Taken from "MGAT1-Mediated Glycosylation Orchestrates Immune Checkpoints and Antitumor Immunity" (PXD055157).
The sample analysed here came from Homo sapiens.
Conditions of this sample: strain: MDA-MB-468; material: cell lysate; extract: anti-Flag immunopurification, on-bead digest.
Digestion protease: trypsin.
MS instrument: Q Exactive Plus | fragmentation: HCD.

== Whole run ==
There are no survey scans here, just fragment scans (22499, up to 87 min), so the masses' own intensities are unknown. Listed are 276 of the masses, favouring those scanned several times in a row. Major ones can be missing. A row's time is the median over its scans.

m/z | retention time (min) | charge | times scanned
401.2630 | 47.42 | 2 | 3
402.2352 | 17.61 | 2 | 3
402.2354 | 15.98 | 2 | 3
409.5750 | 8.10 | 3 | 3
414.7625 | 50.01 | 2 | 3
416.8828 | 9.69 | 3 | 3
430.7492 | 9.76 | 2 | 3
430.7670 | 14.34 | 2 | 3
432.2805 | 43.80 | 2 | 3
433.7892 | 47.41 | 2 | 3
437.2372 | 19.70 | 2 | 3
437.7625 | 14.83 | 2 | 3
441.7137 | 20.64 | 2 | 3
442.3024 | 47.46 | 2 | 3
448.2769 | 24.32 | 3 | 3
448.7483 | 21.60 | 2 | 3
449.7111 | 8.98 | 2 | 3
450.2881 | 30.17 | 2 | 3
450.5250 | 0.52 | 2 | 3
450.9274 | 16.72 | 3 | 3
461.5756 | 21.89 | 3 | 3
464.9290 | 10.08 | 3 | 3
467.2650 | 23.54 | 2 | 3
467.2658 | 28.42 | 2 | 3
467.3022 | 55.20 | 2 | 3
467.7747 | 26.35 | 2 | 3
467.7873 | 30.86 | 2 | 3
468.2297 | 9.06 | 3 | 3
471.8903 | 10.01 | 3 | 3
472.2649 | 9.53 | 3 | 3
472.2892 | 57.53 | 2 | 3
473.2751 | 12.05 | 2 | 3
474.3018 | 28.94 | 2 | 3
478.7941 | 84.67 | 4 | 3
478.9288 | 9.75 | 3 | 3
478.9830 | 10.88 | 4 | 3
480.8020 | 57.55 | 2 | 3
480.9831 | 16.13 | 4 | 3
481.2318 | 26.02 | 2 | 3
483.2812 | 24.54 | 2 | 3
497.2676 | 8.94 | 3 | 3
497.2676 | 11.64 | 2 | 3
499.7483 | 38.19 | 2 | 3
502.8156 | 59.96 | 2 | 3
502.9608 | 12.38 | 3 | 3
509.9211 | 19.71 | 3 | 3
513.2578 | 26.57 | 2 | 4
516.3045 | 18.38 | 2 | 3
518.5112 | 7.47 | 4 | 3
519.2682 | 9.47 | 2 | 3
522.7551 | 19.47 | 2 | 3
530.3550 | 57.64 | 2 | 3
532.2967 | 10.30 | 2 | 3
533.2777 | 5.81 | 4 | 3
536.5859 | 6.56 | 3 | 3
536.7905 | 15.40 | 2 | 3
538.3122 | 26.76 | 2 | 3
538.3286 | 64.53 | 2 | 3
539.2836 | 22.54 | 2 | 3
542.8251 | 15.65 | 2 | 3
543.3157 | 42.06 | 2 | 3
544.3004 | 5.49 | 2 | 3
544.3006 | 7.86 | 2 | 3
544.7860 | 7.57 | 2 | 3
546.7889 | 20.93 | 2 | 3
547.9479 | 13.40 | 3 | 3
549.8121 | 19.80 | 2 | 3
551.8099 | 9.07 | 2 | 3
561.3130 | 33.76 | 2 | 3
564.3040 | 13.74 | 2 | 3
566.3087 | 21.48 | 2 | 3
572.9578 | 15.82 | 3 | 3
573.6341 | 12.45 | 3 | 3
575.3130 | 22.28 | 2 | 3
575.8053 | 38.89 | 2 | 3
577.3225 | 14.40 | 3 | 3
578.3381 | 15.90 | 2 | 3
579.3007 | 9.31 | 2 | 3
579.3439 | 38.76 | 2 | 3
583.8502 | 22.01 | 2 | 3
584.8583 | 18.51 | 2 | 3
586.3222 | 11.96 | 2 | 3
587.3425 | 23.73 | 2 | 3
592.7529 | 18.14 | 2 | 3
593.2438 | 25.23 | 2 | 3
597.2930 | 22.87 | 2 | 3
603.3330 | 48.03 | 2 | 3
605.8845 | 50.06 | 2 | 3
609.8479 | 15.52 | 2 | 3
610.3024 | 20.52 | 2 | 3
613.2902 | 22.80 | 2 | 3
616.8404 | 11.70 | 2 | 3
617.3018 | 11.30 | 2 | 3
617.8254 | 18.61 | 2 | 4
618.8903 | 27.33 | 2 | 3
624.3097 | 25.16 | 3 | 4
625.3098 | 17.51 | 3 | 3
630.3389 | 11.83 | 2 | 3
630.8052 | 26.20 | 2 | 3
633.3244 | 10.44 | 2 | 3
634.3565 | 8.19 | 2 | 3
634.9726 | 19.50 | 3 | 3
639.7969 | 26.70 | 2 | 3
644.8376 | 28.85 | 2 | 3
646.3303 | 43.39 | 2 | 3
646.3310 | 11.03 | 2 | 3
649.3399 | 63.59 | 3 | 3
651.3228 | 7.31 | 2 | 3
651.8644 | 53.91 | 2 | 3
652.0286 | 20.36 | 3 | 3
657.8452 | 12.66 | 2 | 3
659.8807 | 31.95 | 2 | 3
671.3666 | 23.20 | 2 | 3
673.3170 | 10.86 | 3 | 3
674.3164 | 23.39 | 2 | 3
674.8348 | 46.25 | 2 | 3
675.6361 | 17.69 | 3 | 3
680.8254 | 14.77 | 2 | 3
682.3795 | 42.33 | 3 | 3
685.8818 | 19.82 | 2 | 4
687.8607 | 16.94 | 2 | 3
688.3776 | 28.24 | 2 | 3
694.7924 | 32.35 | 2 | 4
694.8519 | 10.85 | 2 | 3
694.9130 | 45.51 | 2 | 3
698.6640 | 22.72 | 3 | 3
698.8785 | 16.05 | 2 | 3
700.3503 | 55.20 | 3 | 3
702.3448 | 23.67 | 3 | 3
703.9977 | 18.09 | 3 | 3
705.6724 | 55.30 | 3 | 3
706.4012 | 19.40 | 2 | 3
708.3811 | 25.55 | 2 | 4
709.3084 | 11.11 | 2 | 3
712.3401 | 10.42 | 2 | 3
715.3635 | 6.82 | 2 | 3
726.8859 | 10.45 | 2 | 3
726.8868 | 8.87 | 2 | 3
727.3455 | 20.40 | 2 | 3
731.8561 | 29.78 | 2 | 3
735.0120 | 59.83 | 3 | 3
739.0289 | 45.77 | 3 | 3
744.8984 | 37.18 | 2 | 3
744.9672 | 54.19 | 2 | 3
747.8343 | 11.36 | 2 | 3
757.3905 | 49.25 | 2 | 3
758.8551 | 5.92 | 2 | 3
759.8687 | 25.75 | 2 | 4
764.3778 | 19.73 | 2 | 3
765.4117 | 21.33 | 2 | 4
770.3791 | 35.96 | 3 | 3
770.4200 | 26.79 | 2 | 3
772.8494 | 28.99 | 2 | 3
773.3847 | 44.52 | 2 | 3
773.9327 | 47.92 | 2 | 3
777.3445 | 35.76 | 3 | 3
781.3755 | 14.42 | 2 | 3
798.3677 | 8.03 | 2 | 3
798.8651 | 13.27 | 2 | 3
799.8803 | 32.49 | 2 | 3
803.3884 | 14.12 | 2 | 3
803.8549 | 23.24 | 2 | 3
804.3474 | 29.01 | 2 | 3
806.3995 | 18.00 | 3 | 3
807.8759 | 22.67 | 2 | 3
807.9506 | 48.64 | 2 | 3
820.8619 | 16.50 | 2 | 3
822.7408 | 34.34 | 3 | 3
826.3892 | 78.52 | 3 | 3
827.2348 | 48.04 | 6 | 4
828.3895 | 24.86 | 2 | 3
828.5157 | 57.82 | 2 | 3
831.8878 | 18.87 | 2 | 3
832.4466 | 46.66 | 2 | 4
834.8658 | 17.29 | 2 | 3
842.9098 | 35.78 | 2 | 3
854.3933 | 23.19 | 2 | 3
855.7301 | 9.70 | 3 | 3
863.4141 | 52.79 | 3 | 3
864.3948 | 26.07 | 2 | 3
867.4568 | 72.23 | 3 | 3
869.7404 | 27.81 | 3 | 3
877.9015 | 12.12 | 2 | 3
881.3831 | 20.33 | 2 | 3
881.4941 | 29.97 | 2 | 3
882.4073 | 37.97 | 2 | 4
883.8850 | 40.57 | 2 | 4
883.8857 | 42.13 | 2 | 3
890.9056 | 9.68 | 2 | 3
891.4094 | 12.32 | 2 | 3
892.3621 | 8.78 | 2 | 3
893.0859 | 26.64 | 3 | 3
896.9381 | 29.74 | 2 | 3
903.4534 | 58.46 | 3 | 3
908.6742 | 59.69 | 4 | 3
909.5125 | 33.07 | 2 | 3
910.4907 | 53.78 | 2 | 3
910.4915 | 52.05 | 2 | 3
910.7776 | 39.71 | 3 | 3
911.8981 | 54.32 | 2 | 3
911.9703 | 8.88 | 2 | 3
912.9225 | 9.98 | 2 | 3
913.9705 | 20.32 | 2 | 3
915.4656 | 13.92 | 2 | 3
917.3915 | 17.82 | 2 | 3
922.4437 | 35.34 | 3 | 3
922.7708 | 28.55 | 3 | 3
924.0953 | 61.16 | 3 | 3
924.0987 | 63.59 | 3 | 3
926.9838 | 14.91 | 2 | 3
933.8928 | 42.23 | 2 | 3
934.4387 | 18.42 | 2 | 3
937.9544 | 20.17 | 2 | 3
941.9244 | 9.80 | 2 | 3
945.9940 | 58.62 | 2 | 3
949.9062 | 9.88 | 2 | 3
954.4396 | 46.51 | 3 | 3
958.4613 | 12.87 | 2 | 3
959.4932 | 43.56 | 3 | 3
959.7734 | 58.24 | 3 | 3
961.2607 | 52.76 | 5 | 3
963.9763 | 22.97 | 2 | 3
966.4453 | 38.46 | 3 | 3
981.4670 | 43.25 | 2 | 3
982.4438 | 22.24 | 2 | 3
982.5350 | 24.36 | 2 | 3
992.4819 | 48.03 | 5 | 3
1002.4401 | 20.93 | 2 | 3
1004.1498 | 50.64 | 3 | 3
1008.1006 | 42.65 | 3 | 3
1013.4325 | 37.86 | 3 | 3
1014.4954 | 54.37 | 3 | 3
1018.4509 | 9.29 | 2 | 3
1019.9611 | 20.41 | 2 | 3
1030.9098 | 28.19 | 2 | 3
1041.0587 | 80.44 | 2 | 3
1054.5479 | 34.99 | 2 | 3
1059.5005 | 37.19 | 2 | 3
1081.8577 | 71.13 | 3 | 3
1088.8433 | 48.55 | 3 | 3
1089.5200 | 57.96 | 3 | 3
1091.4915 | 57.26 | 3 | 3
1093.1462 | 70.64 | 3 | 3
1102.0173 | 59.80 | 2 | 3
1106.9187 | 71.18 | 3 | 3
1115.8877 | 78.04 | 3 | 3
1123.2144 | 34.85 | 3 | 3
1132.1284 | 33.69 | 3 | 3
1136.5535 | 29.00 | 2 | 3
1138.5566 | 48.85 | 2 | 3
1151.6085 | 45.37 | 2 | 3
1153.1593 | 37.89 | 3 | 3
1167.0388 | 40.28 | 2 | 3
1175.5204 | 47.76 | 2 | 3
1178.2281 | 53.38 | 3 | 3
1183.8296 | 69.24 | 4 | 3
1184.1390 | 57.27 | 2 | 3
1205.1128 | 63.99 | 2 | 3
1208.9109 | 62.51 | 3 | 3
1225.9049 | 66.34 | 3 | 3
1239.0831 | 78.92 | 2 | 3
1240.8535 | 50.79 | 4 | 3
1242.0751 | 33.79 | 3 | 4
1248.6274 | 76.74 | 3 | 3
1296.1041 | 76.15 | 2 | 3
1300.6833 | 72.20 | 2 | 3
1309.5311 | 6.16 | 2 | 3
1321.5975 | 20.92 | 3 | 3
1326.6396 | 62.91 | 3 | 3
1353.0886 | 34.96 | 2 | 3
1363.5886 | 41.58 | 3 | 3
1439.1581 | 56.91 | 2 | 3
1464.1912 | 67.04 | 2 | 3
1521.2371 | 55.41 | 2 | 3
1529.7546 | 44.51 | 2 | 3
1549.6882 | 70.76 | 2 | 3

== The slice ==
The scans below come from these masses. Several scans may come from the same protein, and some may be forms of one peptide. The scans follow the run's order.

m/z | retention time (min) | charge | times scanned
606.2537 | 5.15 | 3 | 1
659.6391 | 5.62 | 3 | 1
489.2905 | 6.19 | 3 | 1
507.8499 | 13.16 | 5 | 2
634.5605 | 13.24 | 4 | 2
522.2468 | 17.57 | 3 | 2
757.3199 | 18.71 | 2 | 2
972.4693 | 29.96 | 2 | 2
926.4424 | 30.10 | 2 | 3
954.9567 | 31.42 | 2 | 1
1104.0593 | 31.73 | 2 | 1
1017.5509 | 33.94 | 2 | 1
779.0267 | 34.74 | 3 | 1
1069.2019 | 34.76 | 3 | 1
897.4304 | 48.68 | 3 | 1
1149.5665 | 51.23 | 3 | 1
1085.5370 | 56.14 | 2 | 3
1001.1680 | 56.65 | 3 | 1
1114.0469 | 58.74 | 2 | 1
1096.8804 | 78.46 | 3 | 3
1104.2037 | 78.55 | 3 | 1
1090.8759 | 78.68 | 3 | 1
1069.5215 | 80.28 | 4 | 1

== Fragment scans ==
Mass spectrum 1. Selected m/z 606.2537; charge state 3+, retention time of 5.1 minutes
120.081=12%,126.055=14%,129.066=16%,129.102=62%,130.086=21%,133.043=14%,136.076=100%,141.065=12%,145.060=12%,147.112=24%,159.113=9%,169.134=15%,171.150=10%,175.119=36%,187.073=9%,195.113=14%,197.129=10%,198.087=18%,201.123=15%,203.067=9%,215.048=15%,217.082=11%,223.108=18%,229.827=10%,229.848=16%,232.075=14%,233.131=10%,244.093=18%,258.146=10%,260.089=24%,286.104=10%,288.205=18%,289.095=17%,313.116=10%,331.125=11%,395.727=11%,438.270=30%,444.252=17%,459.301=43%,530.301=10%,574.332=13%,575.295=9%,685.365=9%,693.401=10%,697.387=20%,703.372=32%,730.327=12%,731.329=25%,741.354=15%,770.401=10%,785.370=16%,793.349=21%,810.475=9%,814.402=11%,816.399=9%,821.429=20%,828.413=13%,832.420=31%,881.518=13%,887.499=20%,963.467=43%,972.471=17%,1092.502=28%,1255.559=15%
Best candidate: AC[Carbamidomethyl]GADSYEMEEDGVRK
Probability: 0.99
Fragment annotation: y1-18 (129.102); y1-17 (130.086); imm(C(cam)) (133.043); imm(Y) (136.076); y1 (147.112); b2 (232.075); int(GAD) (244.093); b3 (289.095); int(GADS) (331.125); y4 (459.301); y5 (574.332); y6-18 (685.365); y6 (703.372); y14(2+) (793.349); y7-18 (814.402); y7 (832.420); y8 (963.467); y9 (1092.502); y10 (1255.559)

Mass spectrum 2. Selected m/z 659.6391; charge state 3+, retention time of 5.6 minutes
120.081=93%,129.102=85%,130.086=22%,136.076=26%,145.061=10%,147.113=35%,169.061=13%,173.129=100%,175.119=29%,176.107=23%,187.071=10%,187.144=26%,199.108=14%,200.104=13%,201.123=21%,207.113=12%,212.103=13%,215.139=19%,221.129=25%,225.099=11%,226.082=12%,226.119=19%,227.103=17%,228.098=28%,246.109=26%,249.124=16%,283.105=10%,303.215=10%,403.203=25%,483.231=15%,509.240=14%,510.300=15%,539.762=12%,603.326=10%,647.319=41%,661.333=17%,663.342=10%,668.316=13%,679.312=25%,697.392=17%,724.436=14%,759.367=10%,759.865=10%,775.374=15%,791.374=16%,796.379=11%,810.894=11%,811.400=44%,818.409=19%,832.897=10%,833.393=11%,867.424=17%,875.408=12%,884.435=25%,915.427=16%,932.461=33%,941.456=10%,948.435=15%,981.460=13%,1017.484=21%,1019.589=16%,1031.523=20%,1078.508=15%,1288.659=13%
Best candidate: FTFSHPNRDPM[Oxidation]IDNNR
Probability: 0.75
Alternative assignments: other, 0.25
Fragment annotation: imm(F) (120.081); y1 (175.119); a2 (221.129); b2 (249.124); y3 (403.203); b4 (483.231); y11-64(2+) (647.319); y11(2+) (679.312); y13-64(2+) (759.367); y13-64(2+) M+1 (759.865); y13(2+) (791.374); y7 (875.408); y15(2+) (915.427)

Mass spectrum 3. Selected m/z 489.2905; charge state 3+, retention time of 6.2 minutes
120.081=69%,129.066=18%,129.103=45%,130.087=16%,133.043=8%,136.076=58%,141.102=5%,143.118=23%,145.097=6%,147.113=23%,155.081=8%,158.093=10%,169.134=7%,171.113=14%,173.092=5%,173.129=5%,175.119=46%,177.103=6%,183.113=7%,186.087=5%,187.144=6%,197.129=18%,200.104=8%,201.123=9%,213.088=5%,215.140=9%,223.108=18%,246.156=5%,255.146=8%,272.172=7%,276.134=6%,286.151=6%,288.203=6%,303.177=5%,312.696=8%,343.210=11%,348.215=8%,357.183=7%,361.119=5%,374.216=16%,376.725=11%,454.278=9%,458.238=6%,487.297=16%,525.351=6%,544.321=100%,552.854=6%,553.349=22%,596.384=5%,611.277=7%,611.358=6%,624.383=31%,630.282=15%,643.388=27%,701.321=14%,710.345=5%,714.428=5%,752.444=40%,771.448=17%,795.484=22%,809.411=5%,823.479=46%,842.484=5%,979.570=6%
Best candidate: TRPVVAAGAVGLAQR
Probability: 0.99
Fragment annotation: int(AG) (129.066); int(VA-28) (143.118); y1-17 (158.093); int(PV-28) (169.134); int(VA) (171.113); y1 (175.119); int(PV) (197.129); int(AQ) (200.104); y2-17 (286.151); y2 (303.177); b6(2+) (312.696); b7(2+) (348.215); y3 (374.216); b8(2+) (376.725); b4 (454.278); y4 (487.297); a5 (525.351); y5 (544.321); b5 (553.349); a6 (596.384); b6 (624.383); y6 (643.388); y7 (714.428); b8 (752.444); y8 (771.448); a9 (795.484); b9 (823.479); y9 (842.484); b11 (979.570)

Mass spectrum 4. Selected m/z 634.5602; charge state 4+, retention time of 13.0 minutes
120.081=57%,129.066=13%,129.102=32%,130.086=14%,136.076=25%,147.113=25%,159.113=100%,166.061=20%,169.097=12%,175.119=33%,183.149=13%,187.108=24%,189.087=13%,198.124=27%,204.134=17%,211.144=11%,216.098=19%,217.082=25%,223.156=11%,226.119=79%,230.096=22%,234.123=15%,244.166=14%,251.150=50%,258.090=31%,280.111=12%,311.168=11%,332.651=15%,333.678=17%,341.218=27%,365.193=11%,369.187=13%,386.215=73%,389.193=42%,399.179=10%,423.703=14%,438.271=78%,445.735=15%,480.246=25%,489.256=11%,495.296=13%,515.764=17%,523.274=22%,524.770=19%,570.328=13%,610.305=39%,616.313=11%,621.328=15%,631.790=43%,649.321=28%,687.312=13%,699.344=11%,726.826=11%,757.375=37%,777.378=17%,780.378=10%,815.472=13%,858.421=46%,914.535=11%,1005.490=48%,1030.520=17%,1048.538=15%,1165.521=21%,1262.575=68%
Best candidate: LHNFHQLSAPQPC[Carbamidomethyl]FTFSHPNR
Probability: 0.99
Fragment annotation: imm(F) (120.081); int(AP) (169.097); y1 (175.119); int(PQ-28) (198.124); a2 (223.156); int(PQ) (226.119); int(PC[Carbamidomethyl]-28) (230.096); b2 (251.150); int(PC[Carbamidomethyl]) (258.090); b3 (365.193); y3-17 (369.187); y3 (386.215); b6(2+) (389.193); int(HNF) (399.179); b7(2+) (445.735); b8-18(2+) (480.246); b8(2+) (489.256); b9-18(2+) (515.764); y4 (523.274); b9(2+) (524.770); y5 (610.305); a5 (621.328); y10(2+) (631.790); b5 (649.321); y11-17(2+) (687.312); y6 (757.375); b6 (777.378); y7 (858.421); y8 (1005.490); b9-18 (1030.520); b9 (1048.538); y9 (1165.521); y10 (1262.575)

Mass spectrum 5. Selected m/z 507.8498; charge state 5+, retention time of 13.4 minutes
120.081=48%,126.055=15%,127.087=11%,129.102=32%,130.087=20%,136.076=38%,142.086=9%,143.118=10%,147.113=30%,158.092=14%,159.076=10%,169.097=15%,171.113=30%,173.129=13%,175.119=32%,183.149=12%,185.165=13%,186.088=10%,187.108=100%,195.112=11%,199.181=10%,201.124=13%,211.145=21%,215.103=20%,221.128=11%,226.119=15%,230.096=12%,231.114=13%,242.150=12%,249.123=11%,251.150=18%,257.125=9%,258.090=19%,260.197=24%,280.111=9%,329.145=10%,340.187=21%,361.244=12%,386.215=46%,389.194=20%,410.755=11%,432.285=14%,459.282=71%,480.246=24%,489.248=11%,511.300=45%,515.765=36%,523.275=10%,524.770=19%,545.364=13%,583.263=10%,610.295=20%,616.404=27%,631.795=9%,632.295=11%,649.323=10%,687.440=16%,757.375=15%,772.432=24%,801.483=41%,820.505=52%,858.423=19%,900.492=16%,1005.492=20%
The same neutral mass as scan 4, at another charge and at about the same time. Recurring here: scan 4's b9(2+), y1, y3, y4, y6, y7, y8 and y10(2+).
Best candidate: LHNFHQLSAPQPC[Carbamidomethyl]FTFSHPNR
Probability: 0.99
Fragment annotation: imm(F) (120.081); y1-17 (158.092); y1 (175.119); b2 (251.150); y3 (386.215); b6(2+) (389.194); b8-18(2+) (480.246); b8(2+) (489.248); b9-18(2+) (515.765); y4 (523.275); b9(2+) (524.770); y9(2+) (583.263); y10(2+) (631.795); b5-17 (632.295); b5 (649.323); y6 (757.375); y7 (858.423); y8 (1005.492)

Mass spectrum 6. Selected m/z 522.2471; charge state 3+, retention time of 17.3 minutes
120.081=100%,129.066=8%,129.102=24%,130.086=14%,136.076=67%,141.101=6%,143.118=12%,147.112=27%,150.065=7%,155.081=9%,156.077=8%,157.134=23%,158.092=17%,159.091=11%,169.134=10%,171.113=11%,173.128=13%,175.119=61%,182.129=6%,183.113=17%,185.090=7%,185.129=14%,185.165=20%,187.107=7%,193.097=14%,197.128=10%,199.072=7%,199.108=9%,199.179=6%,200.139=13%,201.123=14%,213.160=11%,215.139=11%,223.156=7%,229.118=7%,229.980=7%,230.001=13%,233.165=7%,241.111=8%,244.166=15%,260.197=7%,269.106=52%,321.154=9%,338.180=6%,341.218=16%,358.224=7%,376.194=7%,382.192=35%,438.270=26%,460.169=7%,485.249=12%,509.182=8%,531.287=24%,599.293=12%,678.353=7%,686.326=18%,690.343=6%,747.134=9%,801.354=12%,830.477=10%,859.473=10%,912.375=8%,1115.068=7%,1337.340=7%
Best candidate: MHLPSPTDSNFYR
Probability: 0.99
Fragment annotation: imm(F) (120.081); imm(Y) (136.076); y1-17 (158.092); int(PT-28) (171.113); y1 (175.119); int(PS) (185.090); int(PT) (199.108); a2 (241.111); b2 (269.106); y2-17 (321.154); y2 (338.180); b3 (382.192); y3 (485.249); y4 (599.293); y5 (686.326); y6 (801.354)

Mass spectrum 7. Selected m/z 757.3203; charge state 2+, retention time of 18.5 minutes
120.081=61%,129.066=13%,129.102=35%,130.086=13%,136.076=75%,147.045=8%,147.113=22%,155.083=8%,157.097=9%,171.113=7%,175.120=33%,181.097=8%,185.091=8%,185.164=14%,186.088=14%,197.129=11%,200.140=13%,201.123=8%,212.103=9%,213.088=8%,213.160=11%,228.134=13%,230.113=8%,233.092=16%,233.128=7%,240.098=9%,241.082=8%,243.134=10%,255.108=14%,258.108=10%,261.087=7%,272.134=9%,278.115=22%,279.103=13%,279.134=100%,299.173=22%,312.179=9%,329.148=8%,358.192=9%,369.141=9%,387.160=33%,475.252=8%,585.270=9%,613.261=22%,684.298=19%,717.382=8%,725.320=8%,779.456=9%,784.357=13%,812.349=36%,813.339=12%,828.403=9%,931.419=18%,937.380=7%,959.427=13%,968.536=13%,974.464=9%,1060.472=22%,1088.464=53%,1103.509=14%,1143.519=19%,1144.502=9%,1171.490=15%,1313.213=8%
Best candidate: DRDPEAQFEM[Oxidation]PY
Probability: 0.99
Fragment annotation: imm(F) (120.081); imm(Y) (136.076); int(DP-28) (185.091); int(DP) (213.088); b2-17 (255.108); b2 (272.134); y2 (279.134); int(EAQ) (329.148); b3 (387.160); b5 (613.261); b6 (684.298); parent-64(2+) (725.320); a7 (784.357); b7 (812.349); b8 (959.427); a9 (1060.472); b9 (1088.464)

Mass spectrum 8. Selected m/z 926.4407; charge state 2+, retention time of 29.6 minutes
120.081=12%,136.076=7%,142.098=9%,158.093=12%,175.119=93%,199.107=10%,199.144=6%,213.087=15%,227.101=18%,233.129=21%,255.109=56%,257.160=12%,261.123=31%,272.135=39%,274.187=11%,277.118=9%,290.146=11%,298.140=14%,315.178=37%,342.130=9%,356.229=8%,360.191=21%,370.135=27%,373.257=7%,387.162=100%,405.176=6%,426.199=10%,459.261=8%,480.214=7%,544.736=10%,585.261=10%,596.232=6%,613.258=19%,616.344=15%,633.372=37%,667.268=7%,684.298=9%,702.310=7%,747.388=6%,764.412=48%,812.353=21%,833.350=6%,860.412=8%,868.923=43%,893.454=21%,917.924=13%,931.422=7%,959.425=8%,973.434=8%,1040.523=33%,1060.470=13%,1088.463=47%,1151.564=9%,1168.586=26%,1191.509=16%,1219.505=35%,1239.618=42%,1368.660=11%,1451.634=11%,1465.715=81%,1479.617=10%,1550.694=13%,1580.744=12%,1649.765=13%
Compared with scan 7, the neutral mass is about 338.24 Da heavier. Recurring here: that scan's b2, b3, b5, b6, b7, b8 and b9.
Best candidate: DRDPEAQFEMPYVVR
Probability: 0.99
Fragment annotation: imm(F) (120.081); imm(Y) (136.076); y1-17 (158.093); y1 (175.119); int(PE-28) (199.107); int(VV) (199.144); int(DP) (213.087); int(PE) (227.101); int(PY-28) (233.129); b2-17 (255.109); y2-17 (257.160); int(PY) (261.123); b2 (272.135); y2 (274.187); int(FE) (277.118); int(PEA) (298.140); int(DPE) (342.130); y3-17 (356.229); int(PYV) (360.191); b3-17 (370.135); y3 (373.257); b3 (387.162); int(QFE) (405.176); int(PEAQ) (426.199); int(PYVV) (459.261); b8(2+) (480.214); b9(2+) (544.736); a5 (585.261); b5-17 (596.232); b5 (613.258); y5-17 (616.344); y5 (633.372); b6-17 (667.268); b6 (684.298); int(PEAQFE) (702.310); y6-17 (747.388); y6 (764.412); b7 (812.353); y14-17(2+) (860.412); y14(2+) (868.923); y7 (893.454); parent-17(2+) (917.924); a8 (931.422); b8 (959.425); y8 (1040.523); a9 (1060.470); b9 (1088.463); y9-17 (1151.564); y9 (1168.586); a10 (1191.509); b10 (1219.505); y10 (1239.618); y11 (1368.660); a12 (1451.634); y12 (1465.715); b12 (1479.617); y13 (1580.744)

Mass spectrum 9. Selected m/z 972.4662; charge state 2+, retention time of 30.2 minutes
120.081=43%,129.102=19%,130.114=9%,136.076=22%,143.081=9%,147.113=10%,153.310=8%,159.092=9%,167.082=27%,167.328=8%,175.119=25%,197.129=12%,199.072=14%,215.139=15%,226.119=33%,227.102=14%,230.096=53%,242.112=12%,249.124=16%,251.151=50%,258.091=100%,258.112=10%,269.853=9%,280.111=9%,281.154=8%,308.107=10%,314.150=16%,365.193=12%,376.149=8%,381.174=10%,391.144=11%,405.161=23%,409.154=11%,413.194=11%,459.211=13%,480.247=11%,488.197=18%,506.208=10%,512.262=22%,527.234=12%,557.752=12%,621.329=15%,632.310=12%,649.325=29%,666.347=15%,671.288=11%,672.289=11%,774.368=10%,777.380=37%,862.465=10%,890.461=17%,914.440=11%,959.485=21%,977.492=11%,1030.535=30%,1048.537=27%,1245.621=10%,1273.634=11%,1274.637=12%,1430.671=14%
Against scan 4, this peptide measures about 591.29 Da lighter. The peaks in common include that scan's b2, b3, b5, b6 and b9. Shifted by that mass: that scan's y10 to 671.288 (y5 here).
Best candidate: LHNFHQLSAPQPC[Carbamidomethyl]FTF
Probability: 0.99
Fragment annotation: imm(F) (120.081); y2-18 (249.124); b2 (251.151); b3 (365.193); int(C[Carbamidomethyl]FT-18) (391.144); int(PC[Carbamidomethyl]F) (405.161); int(C[Carbamidomethyl]FT) (409.154); int(FHQ) (413.194); b8-18(2+) (480.247); int(PC[Carbamidomethyl]FT) (506.208); b4 (512.262); int(NFHQ) (527.234); a5 (621.329); b5 (649.325); y5 (671.288); b6 (777.380); a7 (862.465); b7 (890.461); b8-18 (959.485); b8 (977.492); b9-18 (1030.535); b9 (1048.537); b11 (1273.634); b11 M+1 (1274.637)

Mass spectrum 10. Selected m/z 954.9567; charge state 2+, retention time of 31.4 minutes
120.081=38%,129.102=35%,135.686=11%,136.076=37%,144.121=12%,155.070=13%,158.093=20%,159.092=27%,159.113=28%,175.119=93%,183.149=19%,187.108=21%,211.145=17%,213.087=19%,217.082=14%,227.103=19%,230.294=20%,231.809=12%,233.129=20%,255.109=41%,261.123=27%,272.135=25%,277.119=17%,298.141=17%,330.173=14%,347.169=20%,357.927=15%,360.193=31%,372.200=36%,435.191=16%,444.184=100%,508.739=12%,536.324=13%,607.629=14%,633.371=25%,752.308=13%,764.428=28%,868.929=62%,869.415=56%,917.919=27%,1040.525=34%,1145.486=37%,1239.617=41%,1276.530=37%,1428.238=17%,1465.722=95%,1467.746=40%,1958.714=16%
Best candidate: DRD[Carbamidomethyl]PEAQFEMPYVVR
Probability: 0.45
Alternative assignments: [Carbamidomethyl]-DRDPEAQFEMPYVVR, 0.25; other, 0.30
The fragments leave the site open.
Fragment annotation, assuming the first: imm(F) (120.081); imm(Y) (136.076); y1-17 (158.093); y1 (175.119); int(PE) (227.103); int(PY-28) (233.129); b2-17 (255.109); int(PY) (261.123); b2 (272.135); int(FE) (277.119); int(PEA) (298.141); int(AQF) (347.169); int(PYV) (360.193); b7(2+) (435.191); b3 (444.184); y4 (536.324); y5 (633.371); y8 (1040.525); b9 (1145.486); y10 (1239.617); b10 (1276.530); y12 (1465.722)

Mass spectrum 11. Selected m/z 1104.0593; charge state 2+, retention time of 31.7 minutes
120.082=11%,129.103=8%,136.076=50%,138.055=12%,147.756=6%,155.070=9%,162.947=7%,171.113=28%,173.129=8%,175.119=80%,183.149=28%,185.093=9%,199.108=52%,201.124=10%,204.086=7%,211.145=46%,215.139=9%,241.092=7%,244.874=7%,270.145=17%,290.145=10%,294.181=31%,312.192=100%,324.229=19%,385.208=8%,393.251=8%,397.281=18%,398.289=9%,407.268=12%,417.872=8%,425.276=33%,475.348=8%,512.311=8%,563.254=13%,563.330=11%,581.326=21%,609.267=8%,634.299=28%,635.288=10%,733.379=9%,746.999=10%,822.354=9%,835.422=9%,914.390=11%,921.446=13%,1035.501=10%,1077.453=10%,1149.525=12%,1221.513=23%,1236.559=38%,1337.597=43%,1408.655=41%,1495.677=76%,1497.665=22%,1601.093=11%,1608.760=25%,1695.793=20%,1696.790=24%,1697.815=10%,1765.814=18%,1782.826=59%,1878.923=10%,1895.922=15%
Best candidate: TPLLSSLSATSNNSTVAC[Carbamidomethyl]IDR
Probability: 0.99
Fragment annotation: a2 (171.113); int(LS-28) (173.129); y1 (175.119); int(PL-28) (183.149); b2 (199.108); int(LS) (201.124); int(PL) (211.145); y2 (290.145); b3-18 (294.181); b3 (312.192); int(PLL) (324.229); a4 (397.281); b4-18 (407.268); b4 (425.276); b5 (512.311); y4 (563.254); b6-18 (581.326); y5 (634.299); y6 (733.379); y8 (921.446); y9 (1035.501); y10 (1149.525); y11 (1236.559); y12 (1337.597); y13 (1408.655); y14 (1495.677); y15 (1608.760); y16 (1695.793); y16 M+1 (1696.790); y17-17 (1765.814); y17 (1782.826); y18-17 (1878.923); y18 (1895.922)

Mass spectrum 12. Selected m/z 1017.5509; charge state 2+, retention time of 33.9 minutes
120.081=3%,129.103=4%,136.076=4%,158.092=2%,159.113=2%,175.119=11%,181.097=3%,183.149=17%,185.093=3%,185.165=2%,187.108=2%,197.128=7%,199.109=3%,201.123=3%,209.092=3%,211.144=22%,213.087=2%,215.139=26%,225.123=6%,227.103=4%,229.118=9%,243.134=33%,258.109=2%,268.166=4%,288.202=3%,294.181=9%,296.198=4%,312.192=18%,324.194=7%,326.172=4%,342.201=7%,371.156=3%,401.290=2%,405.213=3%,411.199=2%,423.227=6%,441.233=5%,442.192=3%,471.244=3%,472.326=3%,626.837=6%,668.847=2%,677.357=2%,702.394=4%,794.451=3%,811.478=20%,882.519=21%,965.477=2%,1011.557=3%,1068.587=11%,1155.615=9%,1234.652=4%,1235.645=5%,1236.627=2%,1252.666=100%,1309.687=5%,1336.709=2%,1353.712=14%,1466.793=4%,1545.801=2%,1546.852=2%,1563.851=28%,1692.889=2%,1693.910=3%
Best candidate: ELVEPLTPSGEAPNQALLR
Probability: 0.99
Fragment annotation: y1-17 (158.092); y1 (175.119); int(TP-18) (181.097); int(PL-28) (183.149); int(PS) (185.093); int(TP) (199.109); int(VE-28) (201.123); int(EP-18) (209.092); int(PL) (211.144); a2 (215.139); b2-18 (225.123); int(EP) (227.103); int(VE) (229.118); b2 (243.134); int(GEA) (258.109); y2 (288.202); int(PLT-18) (294.181); int(PLT) (312.192); b3-18 (324.194); int(VEP) (326.172); b3 (342.201); int(PSGE) (371.156); y3 (401.290); int(APNQ) (411.199); int(EPLT) (441.233); int(PSGEA) (442.192); b4 (471.244); y4 (472.326); y12(2+) (626.837); y13-17(2+) (668.847); y13(2+) (677.357); y7-17 (794.451); y7 (811.478); y8 (882.519); y9 (1011.557); y10 (1068.587); y11 (1155.615); y12-18 (1234.652); y12-17 (1235.645); y12 (1252.666); y13 (1353.712); y14 (1466.793); y15 (1563.851); y16 (1692.889)

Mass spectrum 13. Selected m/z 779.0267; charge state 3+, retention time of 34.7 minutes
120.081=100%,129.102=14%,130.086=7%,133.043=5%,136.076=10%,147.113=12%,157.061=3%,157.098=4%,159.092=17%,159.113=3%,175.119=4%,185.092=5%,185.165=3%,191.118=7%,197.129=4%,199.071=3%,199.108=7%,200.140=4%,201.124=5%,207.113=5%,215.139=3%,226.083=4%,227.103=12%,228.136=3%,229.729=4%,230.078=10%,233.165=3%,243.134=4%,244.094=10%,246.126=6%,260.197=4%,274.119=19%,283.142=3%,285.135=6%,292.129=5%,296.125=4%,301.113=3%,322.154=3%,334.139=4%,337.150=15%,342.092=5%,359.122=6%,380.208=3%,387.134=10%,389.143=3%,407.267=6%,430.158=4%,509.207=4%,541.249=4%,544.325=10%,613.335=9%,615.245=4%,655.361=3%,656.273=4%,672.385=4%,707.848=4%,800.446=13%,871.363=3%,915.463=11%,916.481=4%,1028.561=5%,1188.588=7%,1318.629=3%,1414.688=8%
Best candidate: GSFADNELSPEC[Carbamidomethyl]LDGAQHFLK
Probability: 0.99
Fragment annotation: imm(F) (120.081); y1-18 (129.102); y1-17 (130.086); imm(C(cam)) (133.043); y1 (147.113); int(SP-28) (157.098); int(SP) (185.092); int(PE-28) (199.108); int(LS) (201.124); int(EL-28) (215.139); int(NE-18) (226.083); int(PE) (227.103); int(DN) (230.078); int(EL) (243.134); int(NE) (244.094); y2 (260.197); b3-18 (274.119); int(HF) (285.135); b3 (292.129); int(ADN) (301.113); int(FAD) (334.139); int(DNE) (359.122); int(PEC[Carbamidomethyl]) (387.134); y3 (407.267); int(ADNE) (430.158); y4 (544.325); int(PEC[Carbamidomethyl]LD) (615.245); y5-17 (655.361); y5 (672.385); y12(2+) (707.848); y7 (800.446); y8 (915.463); y9 (1028.561); y10 (1188.588); y12 (1414.688)

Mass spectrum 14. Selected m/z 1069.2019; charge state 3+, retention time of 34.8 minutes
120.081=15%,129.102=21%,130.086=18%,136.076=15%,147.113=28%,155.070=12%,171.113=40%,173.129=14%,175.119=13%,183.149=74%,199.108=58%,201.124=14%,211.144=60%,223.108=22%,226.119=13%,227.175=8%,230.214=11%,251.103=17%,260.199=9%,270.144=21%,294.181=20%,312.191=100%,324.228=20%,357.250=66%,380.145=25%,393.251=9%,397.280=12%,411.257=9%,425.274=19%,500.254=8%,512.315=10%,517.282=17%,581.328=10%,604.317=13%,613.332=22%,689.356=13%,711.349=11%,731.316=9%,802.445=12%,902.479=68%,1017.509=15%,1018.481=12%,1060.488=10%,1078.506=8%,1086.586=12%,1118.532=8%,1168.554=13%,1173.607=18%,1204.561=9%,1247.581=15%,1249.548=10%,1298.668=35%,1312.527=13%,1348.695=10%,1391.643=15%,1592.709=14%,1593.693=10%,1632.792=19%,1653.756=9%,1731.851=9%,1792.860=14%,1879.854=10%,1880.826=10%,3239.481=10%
Compared with scan 11, the neutral mass is about 998.48 Da heavier. Recurring here: scan 11's b2, b3, b4 and b5. Shifted by that mass: scan 11's y1 to 1173.607 (y10 here), y5 to 1632.792 (y14 here), y6 to 1731.851 (y15 here).
Best candidate: TPLLSSLSATSNNSTVAC[Carbamidomethyl]IDRN[Deamidated]GLQSC[Carbamidomethyl]PIK
Probability: 0.95
Fragment annotation: y1-18 (129.102); y1-17 (130.086); y1 (147.113); a2 (171.113); int(LS-28) (173.129); int(PL-28) (183.149); b2 (199.108); int(LS) (201.124); int(PL) (211.144); int(LL) (227.175); y2 (260.199); b3-18 (294.181); b3 (312.191); int(PLL) (324.228); y3 (357.250); a4 (397.280); b4 (425.274); y4-17 (500.254); b5 (512.315); y4 (517.282); b6-18 (581.328); y5 (604.317); y8 (902.479); y9 (1017.509); y21(2+) (1168.554); y10 (1173.607); y23(2+) (1247.581); y14 (1632.792); y15 (1731.851)

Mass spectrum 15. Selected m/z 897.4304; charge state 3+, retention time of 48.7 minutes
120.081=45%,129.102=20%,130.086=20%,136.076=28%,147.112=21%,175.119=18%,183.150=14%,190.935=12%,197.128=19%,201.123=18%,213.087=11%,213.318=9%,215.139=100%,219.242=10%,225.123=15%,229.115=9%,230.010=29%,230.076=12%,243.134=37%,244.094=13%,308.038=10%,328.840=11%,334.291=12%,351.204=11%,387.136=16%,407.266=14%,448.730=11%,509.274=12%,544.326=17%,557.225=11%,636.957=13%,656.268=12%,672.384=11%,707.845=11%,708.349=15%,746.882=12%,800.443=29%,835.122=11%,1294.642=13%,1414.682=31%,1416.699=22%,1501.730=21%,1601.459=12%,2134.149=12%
Compared with scan 13, the neutral mass is about 355.21 Da heavier. Recurring here: scan 13's y1, y3, y4, y5, y7, y12 and y12(2+).
Best candidate: ELLGSFADNELSPEC[Carbamidomethyl]LDGAQHFLK
Probability: 0.90
Fragment annotation: imm(F) (120.081); y1-18 (129.102); y1-17 (130.086); y1 (147.112); int(LS) (201.123); a2 (215.139); b2-18 (225.123); int(DN) (230.076); b2 (243.134); int(NE) (244.094); int(PEC[Carbamidomethyl]) (387.136); y3 (407.266); y4 (544.326); y5 (672.384); y12(2+) (707.845); y12(2+) M+1 (708.349); y7 (800.443); y12 (1414.682)

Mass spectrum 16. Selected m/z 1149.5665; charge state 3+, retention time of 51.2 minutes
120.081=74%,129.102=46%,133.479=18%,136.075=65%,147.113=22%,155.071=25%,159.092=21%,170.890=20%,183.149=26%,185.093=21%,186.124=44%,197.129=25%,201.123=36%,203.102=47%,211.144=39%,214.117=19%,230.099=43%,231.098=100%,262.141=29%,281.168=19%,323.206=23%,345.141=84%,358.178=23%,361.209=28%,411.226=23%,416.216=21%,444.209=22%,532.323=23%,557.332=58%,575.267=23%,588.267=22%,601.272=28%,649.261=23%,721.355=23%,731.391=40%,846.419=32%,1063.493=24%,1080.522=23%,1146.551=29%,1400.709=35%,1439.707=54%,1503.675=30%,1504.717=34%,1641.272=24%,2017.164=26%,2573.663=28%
Best candidate: TENVFVDEPLIHATTYIPLM[Oxidation]DNADSSPVVDK
Probability: 0.90
Fragment annotation: imm(F) (120.081); y1-18 (129.102); imm(Y) (136.075); y1 (147.113); int(PL-28) (183.149); int(SP) (185.093); int(NV-28) (186.124); int(PV) (197.129); a2 (203.102); int(PL) (211.144); int(NV) (214.117); b2 (231.098); y2 (262.141); b3 (345.141); int(PLM[Oxidation]) (358.178); y3 (361.209); int(PVVD) (411.226); a4 (416.216); b4 (444.209); int(PLIHA) (532.323); y5 (557.332); y7 (731.391); y8 (846.419); y14-64 (1439.707)

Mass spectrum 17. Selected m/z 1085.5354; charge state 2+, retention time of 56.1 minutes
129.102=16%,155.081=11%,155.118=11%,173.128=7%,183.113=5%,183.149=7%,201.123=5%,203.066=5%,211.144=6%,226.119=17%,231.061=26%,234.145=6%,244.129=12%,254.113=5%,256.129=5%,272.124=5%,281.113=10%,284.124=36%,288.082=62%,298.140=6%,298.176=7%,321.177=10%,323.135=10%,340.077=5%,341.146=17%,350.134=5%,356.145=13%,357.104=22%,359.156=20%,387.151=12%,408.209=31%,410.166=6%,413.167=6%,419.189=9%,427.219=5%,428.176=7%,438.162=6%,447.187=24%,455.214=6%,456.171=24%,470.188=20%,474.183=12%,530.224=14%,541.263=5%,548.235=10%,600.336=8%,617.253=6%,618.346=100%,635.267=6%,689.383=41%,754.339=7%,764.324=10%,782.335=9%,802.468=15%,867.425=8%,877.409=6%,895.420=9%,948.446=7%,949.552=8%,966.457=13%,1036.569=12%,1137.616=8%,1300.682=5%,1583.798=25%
Best candidate: DDGVSIPGEYTSFLAPISSSK
Probability: 0.99
Fragment annotation: y1-18 (129.102); int(PG) (155.081); int(SI-28) (173.128); int(SI-18) (183.113); int(IP-28) (183.149); int(SI) (201.123); a2 (203.066); int(IP) (211.144); int(GVS-18) (226.119); b2 (231.061); y2 (234.145); int(GVS) (244.129); int(DGV) (272.124); int(PGE) (284.124); b3 (288.082); int(SIP) (298.176); y3 (321.177); int(GEY) (350.134); a4 (359.156); b4 (387.151); y4 (408.209); int(PGEY) (447.187); b5-18 (456.171); b5 (474.183); int(PGEYT) (548.235); y6-18 (600.336); y6 (618.346); int(PGEYTS) (635.267); y7 (689.383); y8 (802.468); y10 (1036.569); y11 (1137.616); y12 (1300.682); y15 (1583.798)

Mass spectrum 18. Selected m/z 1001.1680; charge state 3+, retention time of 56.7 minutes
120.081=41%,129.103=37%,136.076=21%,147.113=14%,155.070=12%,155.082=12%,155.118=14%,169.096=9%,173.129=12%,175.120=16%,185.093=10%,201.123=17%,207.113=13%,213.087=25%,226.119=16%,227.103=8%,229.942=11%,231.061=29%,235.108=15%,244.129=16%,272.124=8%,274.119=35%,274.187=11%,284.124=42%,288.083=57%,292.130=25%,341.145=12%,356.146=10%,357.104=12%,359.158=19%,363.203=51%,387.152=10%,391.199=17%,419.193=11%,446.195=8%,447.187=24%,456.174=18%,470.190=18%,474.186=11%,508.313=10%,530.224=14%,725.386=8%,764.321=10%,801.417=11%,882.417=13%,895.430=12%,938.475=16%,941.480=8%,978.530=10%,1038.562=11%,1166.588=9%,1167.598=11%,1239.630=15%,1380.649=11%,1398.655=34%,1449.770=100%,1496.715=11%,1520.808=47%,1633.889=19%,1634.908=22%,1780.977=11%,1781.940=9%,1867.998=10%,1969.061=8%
Against scan 17, this peptide measures about 831.43 Da heavier. Shared peaks include scan 17's b2, b3, b4 and b5. Moved by the same mass: that scan's y4 to 1239.630 (y10 here), y6 to 1449.770 (y12 here), y7 to 1520.808 (y13 here), y8 to 1633.889 (y14 here), y10 to 1867.998 (y16 here).
Best candidate: DDGVSIPGEYTSFLAPISSSK[Carbamidomethyl]LYNEVR
Probability: 0.60
Alternative assignments: DDGVSIPGEYTSFLAPISSSKLYNE[Carbamidomethyl]VR, 0.10; other, 0.30
The fragments leave the site open.
Fragment annotation, assuming the first: imm(F) (120.081); imm(Y) (136.076); y1 (175.120); int(GVS-18) (226.119); b2 (231.061); int(GVS) (244.129); int(DGV) (272.124); y2 (274.187); int(PGE) (284.124); b3 (288.083); a4 (359.158); b4 (387.152); int(LYN) (391.199); int(PGEY) (447.187); b5-18 (456.174); b5 (474.186); y12(2+) (725.386); y7 (978.530); y10 (1239.630); y12 (1449.770); y13 (1520.808); y14 (1633.889); y15 (1780.977); y16 (1867.998); y17 (1969.061)

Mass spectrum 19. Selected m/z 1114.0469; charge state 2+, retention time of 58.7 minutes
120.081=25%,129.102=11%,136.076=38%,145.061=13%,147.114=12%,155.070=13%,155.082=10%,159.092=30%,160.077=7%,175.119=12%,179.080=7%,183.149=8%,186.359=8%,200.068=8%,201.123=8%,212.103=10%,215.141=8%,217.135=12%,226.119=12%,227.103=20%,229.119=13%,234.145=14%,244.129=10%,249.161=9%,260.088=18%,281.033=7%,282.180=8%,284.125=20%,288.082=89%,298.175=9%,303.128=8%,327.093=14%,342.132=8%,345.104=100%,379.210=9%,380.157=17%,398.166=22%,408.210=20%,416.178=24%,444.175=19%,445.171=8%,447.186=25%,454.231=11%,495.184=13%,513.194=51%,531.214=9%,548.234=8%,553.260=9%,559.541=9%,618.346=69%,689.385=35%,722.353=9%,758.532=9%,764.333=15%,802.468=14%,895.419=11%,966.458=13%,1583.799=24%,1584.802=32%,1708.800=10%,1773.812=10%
Relative to scan 17, the neutral mass is about 57.02 Da heavier. The peaks in common include scan 17's y2, y4, y6, y7, y8 and y15. Shifted by that mass: scan 17's b2 to 288.082, b3 to 345.104, b4 to 444.175.
Best candidate: [Carbamidomethyl]-DDGVSIPGEYTSFLAPISSSK
Probability: 0.70
Alternative assignments: other, 0.30
Fragment annotation: imm(F) (120.081); y1-18 (129.102); imm(Y) (136.076); a1 (145.061); y1 (147.114); int(PG) (155.082); int(SI) (201.123); int(GVS-18) (226.119); y2 (234.145); int(GVS) (244.129); a2 (260.088); int(LAP) (282.180); int(PGE) (284.125); b2 (288.082); int(SIP) (298.175); b3-18 (327.093); b3 (345.104); y4 (408.210); a4 (416.178); b4 (444.175); int(PGEY) (447.186); b5-18 (513.194); int(PGEYT) (548.234); y6 (618.346); y7 (689.385); y8 (802.468); y15 (1583.799); y15 M+1 (1584.802)

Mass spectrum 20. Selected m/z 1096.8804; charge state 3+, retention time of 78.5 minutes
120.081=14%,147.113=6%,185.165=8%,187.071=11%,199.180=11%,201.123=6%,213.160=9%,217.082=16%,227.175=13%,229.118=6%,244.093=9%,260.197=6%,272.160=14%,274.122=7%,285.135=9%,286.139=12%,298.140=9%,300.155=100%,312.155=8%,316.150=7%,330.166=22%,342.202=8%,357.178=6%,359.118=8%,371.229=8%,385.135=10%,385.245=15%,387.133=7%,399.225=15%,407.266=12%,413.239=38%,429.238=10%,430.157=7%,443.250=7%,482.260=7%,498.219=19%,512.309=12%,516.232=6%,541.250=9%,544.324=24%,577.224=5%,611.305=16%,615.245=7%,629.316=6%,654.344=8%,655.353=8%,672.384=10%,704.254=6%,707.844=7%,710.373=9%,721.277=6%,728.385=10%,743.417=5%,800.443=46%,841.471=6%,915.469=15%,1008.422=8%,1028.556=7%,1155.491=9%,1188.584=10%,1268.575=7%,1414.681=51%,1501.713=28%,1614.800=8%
Against scan 15, this peptide measures about 598.35 Da heavier. The peaks in common include that scan's y1, y3, y4, y5, y7, y12 and y12(2+). Moved by the same mass: scan 15's b2 to 841.471 (b8 here).
Best candidate: ADIIVSELLGSFADNELSPEC[Carbamidomethyl]LDGAQHFLK
Probability: 0.99
Fragment annotation: imm(F) (120.081); y1 (147.113); int(IV-28) (185.165); b2 (187.071); int(II-28) (199.180); int(LS) (201.123); int(IV) (213.160); int(SE) (217.082); int(II) (227.175); int(DI) (229.118); int(NE) (244.093); y2 (260.197); a3 (272.160); int(C[Carbamidomethyl]L) (274.122); int(HF) (285.135); int(LDG) (286.139); int(VSE-18) (298.140); b3 (300.155); int(SEL-18) (312.155); int(VSE) (316.150); int(SEL) (330.166); int(DII) (342.202); int(NEL) (357.178); int(DNE) (359.118); int(LLGS) (371.229); a4 (385.245); int(PEC[Carbamidomethyl]) (387.133); y3 (407.266); b4 (413.239); int(IVSE) (429.238); int(ADNE) (430.157); int(SELL) (443.250); b5 (512.309); y4 (544.324); int(PEC[Carbamidomethyl]LD) (615.245); y5-17 (655.353); y5 (672.384); y12(2+) (707.844); b7-18 (710.373); b7 (728.385); y6 (743.417); y7 (800.443); b8 (841.471); y8 (915.469); y9 (1028.556); y10 (1188.584); y12 (1414.681); y13 (1501.713); y14 (1614.800)

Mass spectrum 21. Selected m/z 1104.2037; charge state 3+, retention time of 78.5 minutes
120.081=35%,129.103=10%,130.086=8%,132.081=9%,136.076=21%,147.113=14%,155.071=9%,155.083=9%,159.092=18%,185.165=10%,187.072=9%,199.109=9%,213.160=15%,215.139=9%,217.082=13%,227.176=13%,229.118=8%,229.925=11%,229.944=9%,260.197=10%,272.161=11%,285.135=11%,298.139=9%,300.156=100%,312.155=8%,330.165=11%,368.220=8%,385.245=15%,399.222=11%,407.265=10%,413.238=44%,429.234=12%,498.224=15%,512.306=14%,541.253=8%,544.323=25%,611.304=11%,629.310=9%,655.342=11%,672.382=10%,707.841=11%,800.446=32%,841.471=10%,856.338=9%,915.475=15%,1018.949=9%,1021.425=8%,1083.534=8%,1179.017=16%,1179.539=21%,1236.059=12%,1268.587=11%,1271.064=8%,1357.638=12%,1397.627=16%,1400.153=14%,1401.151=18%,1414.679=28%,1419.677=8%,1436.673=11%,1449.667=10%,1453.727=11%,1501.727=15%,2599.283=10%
Compared with scan 20, this peptide measures about 21.97 Da heavier. Shared peaks include scan 20's y3, y4, y5, y7, y8, y12, y12(2+) and y13.
Best candidate: ADIIVSELLGSFADNELSPEC[Carbamidomethyl]LDGAQHFLK plus a sodium ion in place of a proton (+21.982 Da), site not determined
Probability: 0.90
Fragment annotation: imm(F) (120.081); y1-18 (129.103); y1-17 (130.086); y1 (147.113); int(IV-28) (185.165); b2 (187.072); int(IV) (213.160); int(SE) (217.082); int(II) (227.176); int(DI) (229.118); y2 (260.197); a3 (272.161); int(HF) (285.135); b3 (300.156); int(SEL-18) (312.155); int(SEL) (330.165); a4 (385.245); y3 (407.265); b4 (413.238); int(IVSE) (429.234); b5 (512.306); y4 (544.323); y5 (672.382); y12(2+) (707.841); y7 (800.446); b8 (841.471); y8 (915.475); y21(2+) (1179.017); y12-17 (1397.627); y25(2+) (1400.153); y12 (1414.679); y26(2+) (1449.667); b14 (1453.727); y13 (1501.727)

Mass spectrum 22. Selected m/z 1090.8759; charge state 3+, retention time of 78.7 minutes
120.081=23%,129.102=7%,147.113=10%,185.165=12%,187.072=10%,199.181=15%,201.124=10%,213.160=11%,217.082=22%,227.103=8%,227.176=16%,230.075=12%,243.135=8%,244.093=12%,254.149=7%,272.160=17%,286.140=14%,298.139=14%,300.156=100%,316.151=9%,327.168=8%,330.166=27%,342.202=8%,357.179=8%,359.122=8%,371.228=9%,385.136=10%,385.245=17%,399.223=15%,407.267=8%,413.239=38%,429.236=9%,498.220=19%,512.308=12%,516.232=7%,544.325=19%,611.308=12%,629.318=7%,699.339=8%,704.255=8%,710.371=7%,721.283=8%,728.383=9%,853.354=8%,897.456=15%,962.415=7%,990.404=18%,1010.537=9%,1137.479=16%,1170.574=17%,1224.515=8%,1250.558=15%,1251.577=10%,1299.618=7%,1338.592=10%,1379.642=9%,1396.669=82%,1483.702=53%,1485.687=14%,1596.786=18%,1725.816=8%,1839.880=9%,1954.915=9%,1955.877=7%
Against scan 20, this peptide measures about 18.01 Da lighter. Shared peaks include that scan's b2, b3, b4, b5, b7, y1, y3 and y4. Moved by the same mass: that scan's y8 to 897.456, y9 to 1010.537, y10 to 1170.574, y12 to 1396.669, y13 to 1483.702.
Best candidate: ADIIVSELLGSFADNELSPEC[Carbamidomethyl]LD[Dehydrated]GAQHFLK
Probability: 0.85
Alternative assignments: other, 0.15
Fragment annotation: imm(F) (120.081); y1-18 (129.102); y1 (147.113); int(IV-28) (185.165); b2 (187.072); int(II-28) (199.181); int(LS) (201.124); int(IV) (213.160); int(SE) (217.082); int(PE) (227.103); int(II) (227.176); int(EL) (243.135); int(NE) (244.093); a3 (272.160); int(VSE-18) (298.139); b3 (300.156); int(VSE) (316.151); int(SEL) (330.166); int(DII) (342.202); int(NEL) (357.179); int(DNE) (359.122); int(LLGS) (371.228); a4 (385.245); y3 (407.267); b4 (413.239); int(IVSE) (429.236); b5 (512.308); y4 (544.325); b7-18 (710.371); b7 (728.383); y8 (897.456); y9 (1010.537); y10 (1170.574); y11 (1299.618); y12-17 (1379.642); y12 (1396.669); y13 (1483.702); y14 (1596.786); y15 (1725.816); y16 (1839.880); y17 (1954.915)

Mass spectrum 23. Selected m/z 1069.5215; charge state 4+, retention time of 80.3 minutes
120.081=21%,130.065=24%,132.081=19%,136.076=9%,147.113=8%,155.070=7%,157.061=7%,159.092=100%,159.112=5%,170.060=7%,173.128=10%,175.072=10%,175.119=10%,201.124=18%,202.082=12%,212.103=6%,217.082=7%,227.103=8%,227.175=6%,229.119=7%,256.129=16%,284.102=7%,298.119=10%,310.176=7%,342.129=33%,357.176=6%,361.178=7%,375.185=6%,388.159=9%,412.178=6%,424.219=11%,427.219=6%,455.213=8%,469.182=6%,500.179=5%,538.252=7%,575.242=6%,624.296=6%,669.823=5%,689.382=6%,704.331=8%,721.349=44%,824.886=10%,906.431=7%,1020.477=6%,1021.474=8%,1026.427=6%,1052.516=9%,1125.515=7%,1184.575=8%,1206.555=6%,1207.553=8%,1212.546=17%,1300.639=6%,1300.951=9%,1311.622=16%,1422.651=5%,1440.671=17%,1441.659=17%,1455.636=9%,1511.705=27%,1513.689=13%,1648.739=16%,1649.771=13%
Best candidate: SSVTDSFSSLVNRPTLGQFTEEEIHAEVC[Carbamidomethyl]YAEC[Carbamidomethyl]LLQR at M+2
Probability: 0.80
Alternative assignments: SSVTDSFSSLVN[Deamidated]RPTLGQFTEEEIHAEVC[Carbamidomethyl]YAEC[Carbamidomethyl]LLQR at M+1, 0.05
The 1 Da shift has two readings: isotope or deamidation.
Fragment annotation, assuming the first: imm(F) (120.081); imm(Y) (136.076); b2-18 (157.061); b2 (175.072); y1 (175.119); b3-18 (256.129); b4-18 (357.176); b4 (375.185); y5 (689.382); y13(2+) (824.886); y8 (1052.516); y18(2+) (1125.515); b12-18 (1206.555); b12-17 (1207.553); y9 (1212.546); y10 (1311.622); y11-18 (1422.651); y11 (1440.671); y12 (1511.705); y13 (1648.739)

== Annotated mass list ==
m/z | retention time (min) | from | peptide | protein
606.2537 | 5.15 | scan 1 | AC[Carbamidomethyl]GADSYEMEEDGVRK | EGFR
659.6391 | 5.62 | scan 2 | FTFSHPNRDPM[Oxidation]IDNNR (uncertain) | PRMT5, if the peptide is right
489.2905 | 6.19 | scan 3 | TRPVVAAGAVGLAQR | ACADM
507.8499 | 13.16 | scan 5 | LHNFHQLSAPQPC[Carbamidomethyl]FTFSHPNR | PRMT5
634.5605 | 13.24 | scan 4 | LHNFHQLSAPQPC[Carbamidomethyl]FTFSHPNR | PRMT5
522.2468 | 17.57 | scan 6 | MHLPSPTDSNFYR | EGFR
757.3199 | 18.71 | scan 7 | DRDPEAQFEM[Oxidation]PY | PRMT5
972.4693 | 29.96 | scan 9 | LHNFHQLSAPQPC[Carbamidomethyl]FTF | PRMT5
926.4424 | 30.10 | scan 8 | DRDPEAQFEMPYVVR | PRMT5
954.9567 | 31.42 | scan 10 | DRD[Carbamidomethyl]PEAQFEMPYVVR (only a guess) | PRMT5, if the peptide is right
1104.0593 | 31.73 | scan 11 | TPLLSSLSATSNNSTVAC[Carbamidomethyl]IDR | EGFR
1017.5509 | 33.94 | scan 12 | ELVEPLTPSGEAPNQALLR | EGFR
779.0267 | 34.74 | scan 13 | GSFADNELSPEC[Carbamidomethyl]LDGAQHFLK | PRMT5
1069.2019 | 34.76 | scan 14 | TPLLSSLSATSNNSTVAC[Carbamidomethyl]IDRN[Deamidated]GLQSC[Carbamidomethyl]PIK | EGFR
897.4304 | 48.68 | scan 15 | ELLGSFADNELSPEC[Carbamidomethyl]LDGAQHFLK | PRMT5
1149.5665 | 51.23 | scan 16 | TENVFVDEPLIHATTYIPLM[Oxidation]DNADSSPVVDK | KTN1
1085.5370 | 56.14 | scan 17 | DDGVSIPGEYTSFLAPISSSK | PRMT5
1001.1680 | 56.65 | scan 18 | DDGVSIPGEYTSFLAPISSSK[Carbamidomethyl]LYNEVR (uncertain) | PRMT5, if the peptide is right
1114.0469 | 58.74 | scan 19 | [Carbamidomethyl]-DDGVSIPGEYTSFLAPISSSK (uncertain) | PRMT5, if the peptide is right
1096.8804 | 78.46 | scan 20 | ADIIVSELLGSFADNELSPEC[Carbamidomethyl]LDGAQHFLK | PRMT5
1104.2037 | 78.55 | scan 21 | ADIIVSELLGSFADNELSPEC[Carbamidomethyl]LDGAQHFLK and a sodium ion in place of a proton (+21.982 Da), position not fixed by the fragments | PRMT5
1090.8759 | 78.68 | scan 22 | ADIIVSELLGSFADNELSPEC[Carbamidomethyl]LD[Dehydrated]GAQHFLK | PRMT5
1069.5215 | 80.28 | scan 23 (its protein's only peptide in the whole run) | SSVTDSFSSLVNRPTLGQFTEEEIHAEVC[Carbamidomethyl]YAEC[Carbamidomethyl]LLQR at M+2 (uncertain) | TTC39A (rests on one peptide)

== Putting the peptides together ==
- Scans 1, 6, 11, 12 and 14: 5 peptides of Epidermal growth factor receptor (EGFR, P00533). These scans cover residues 310-325, 687-705, 987-999 and 1032-1061 of its 1210 residues.
- Scans 4, 5, 7, 8, 9, 13, 15, 17, 20, 21 and 22: 8 peptides of Protein arginine N-methyltransferase 5 (PRMT5, O14744). These scans cover residues 429-479 and 491-526 of its 637 residues. Scans 2, 10, 18 and 19 may belong here too.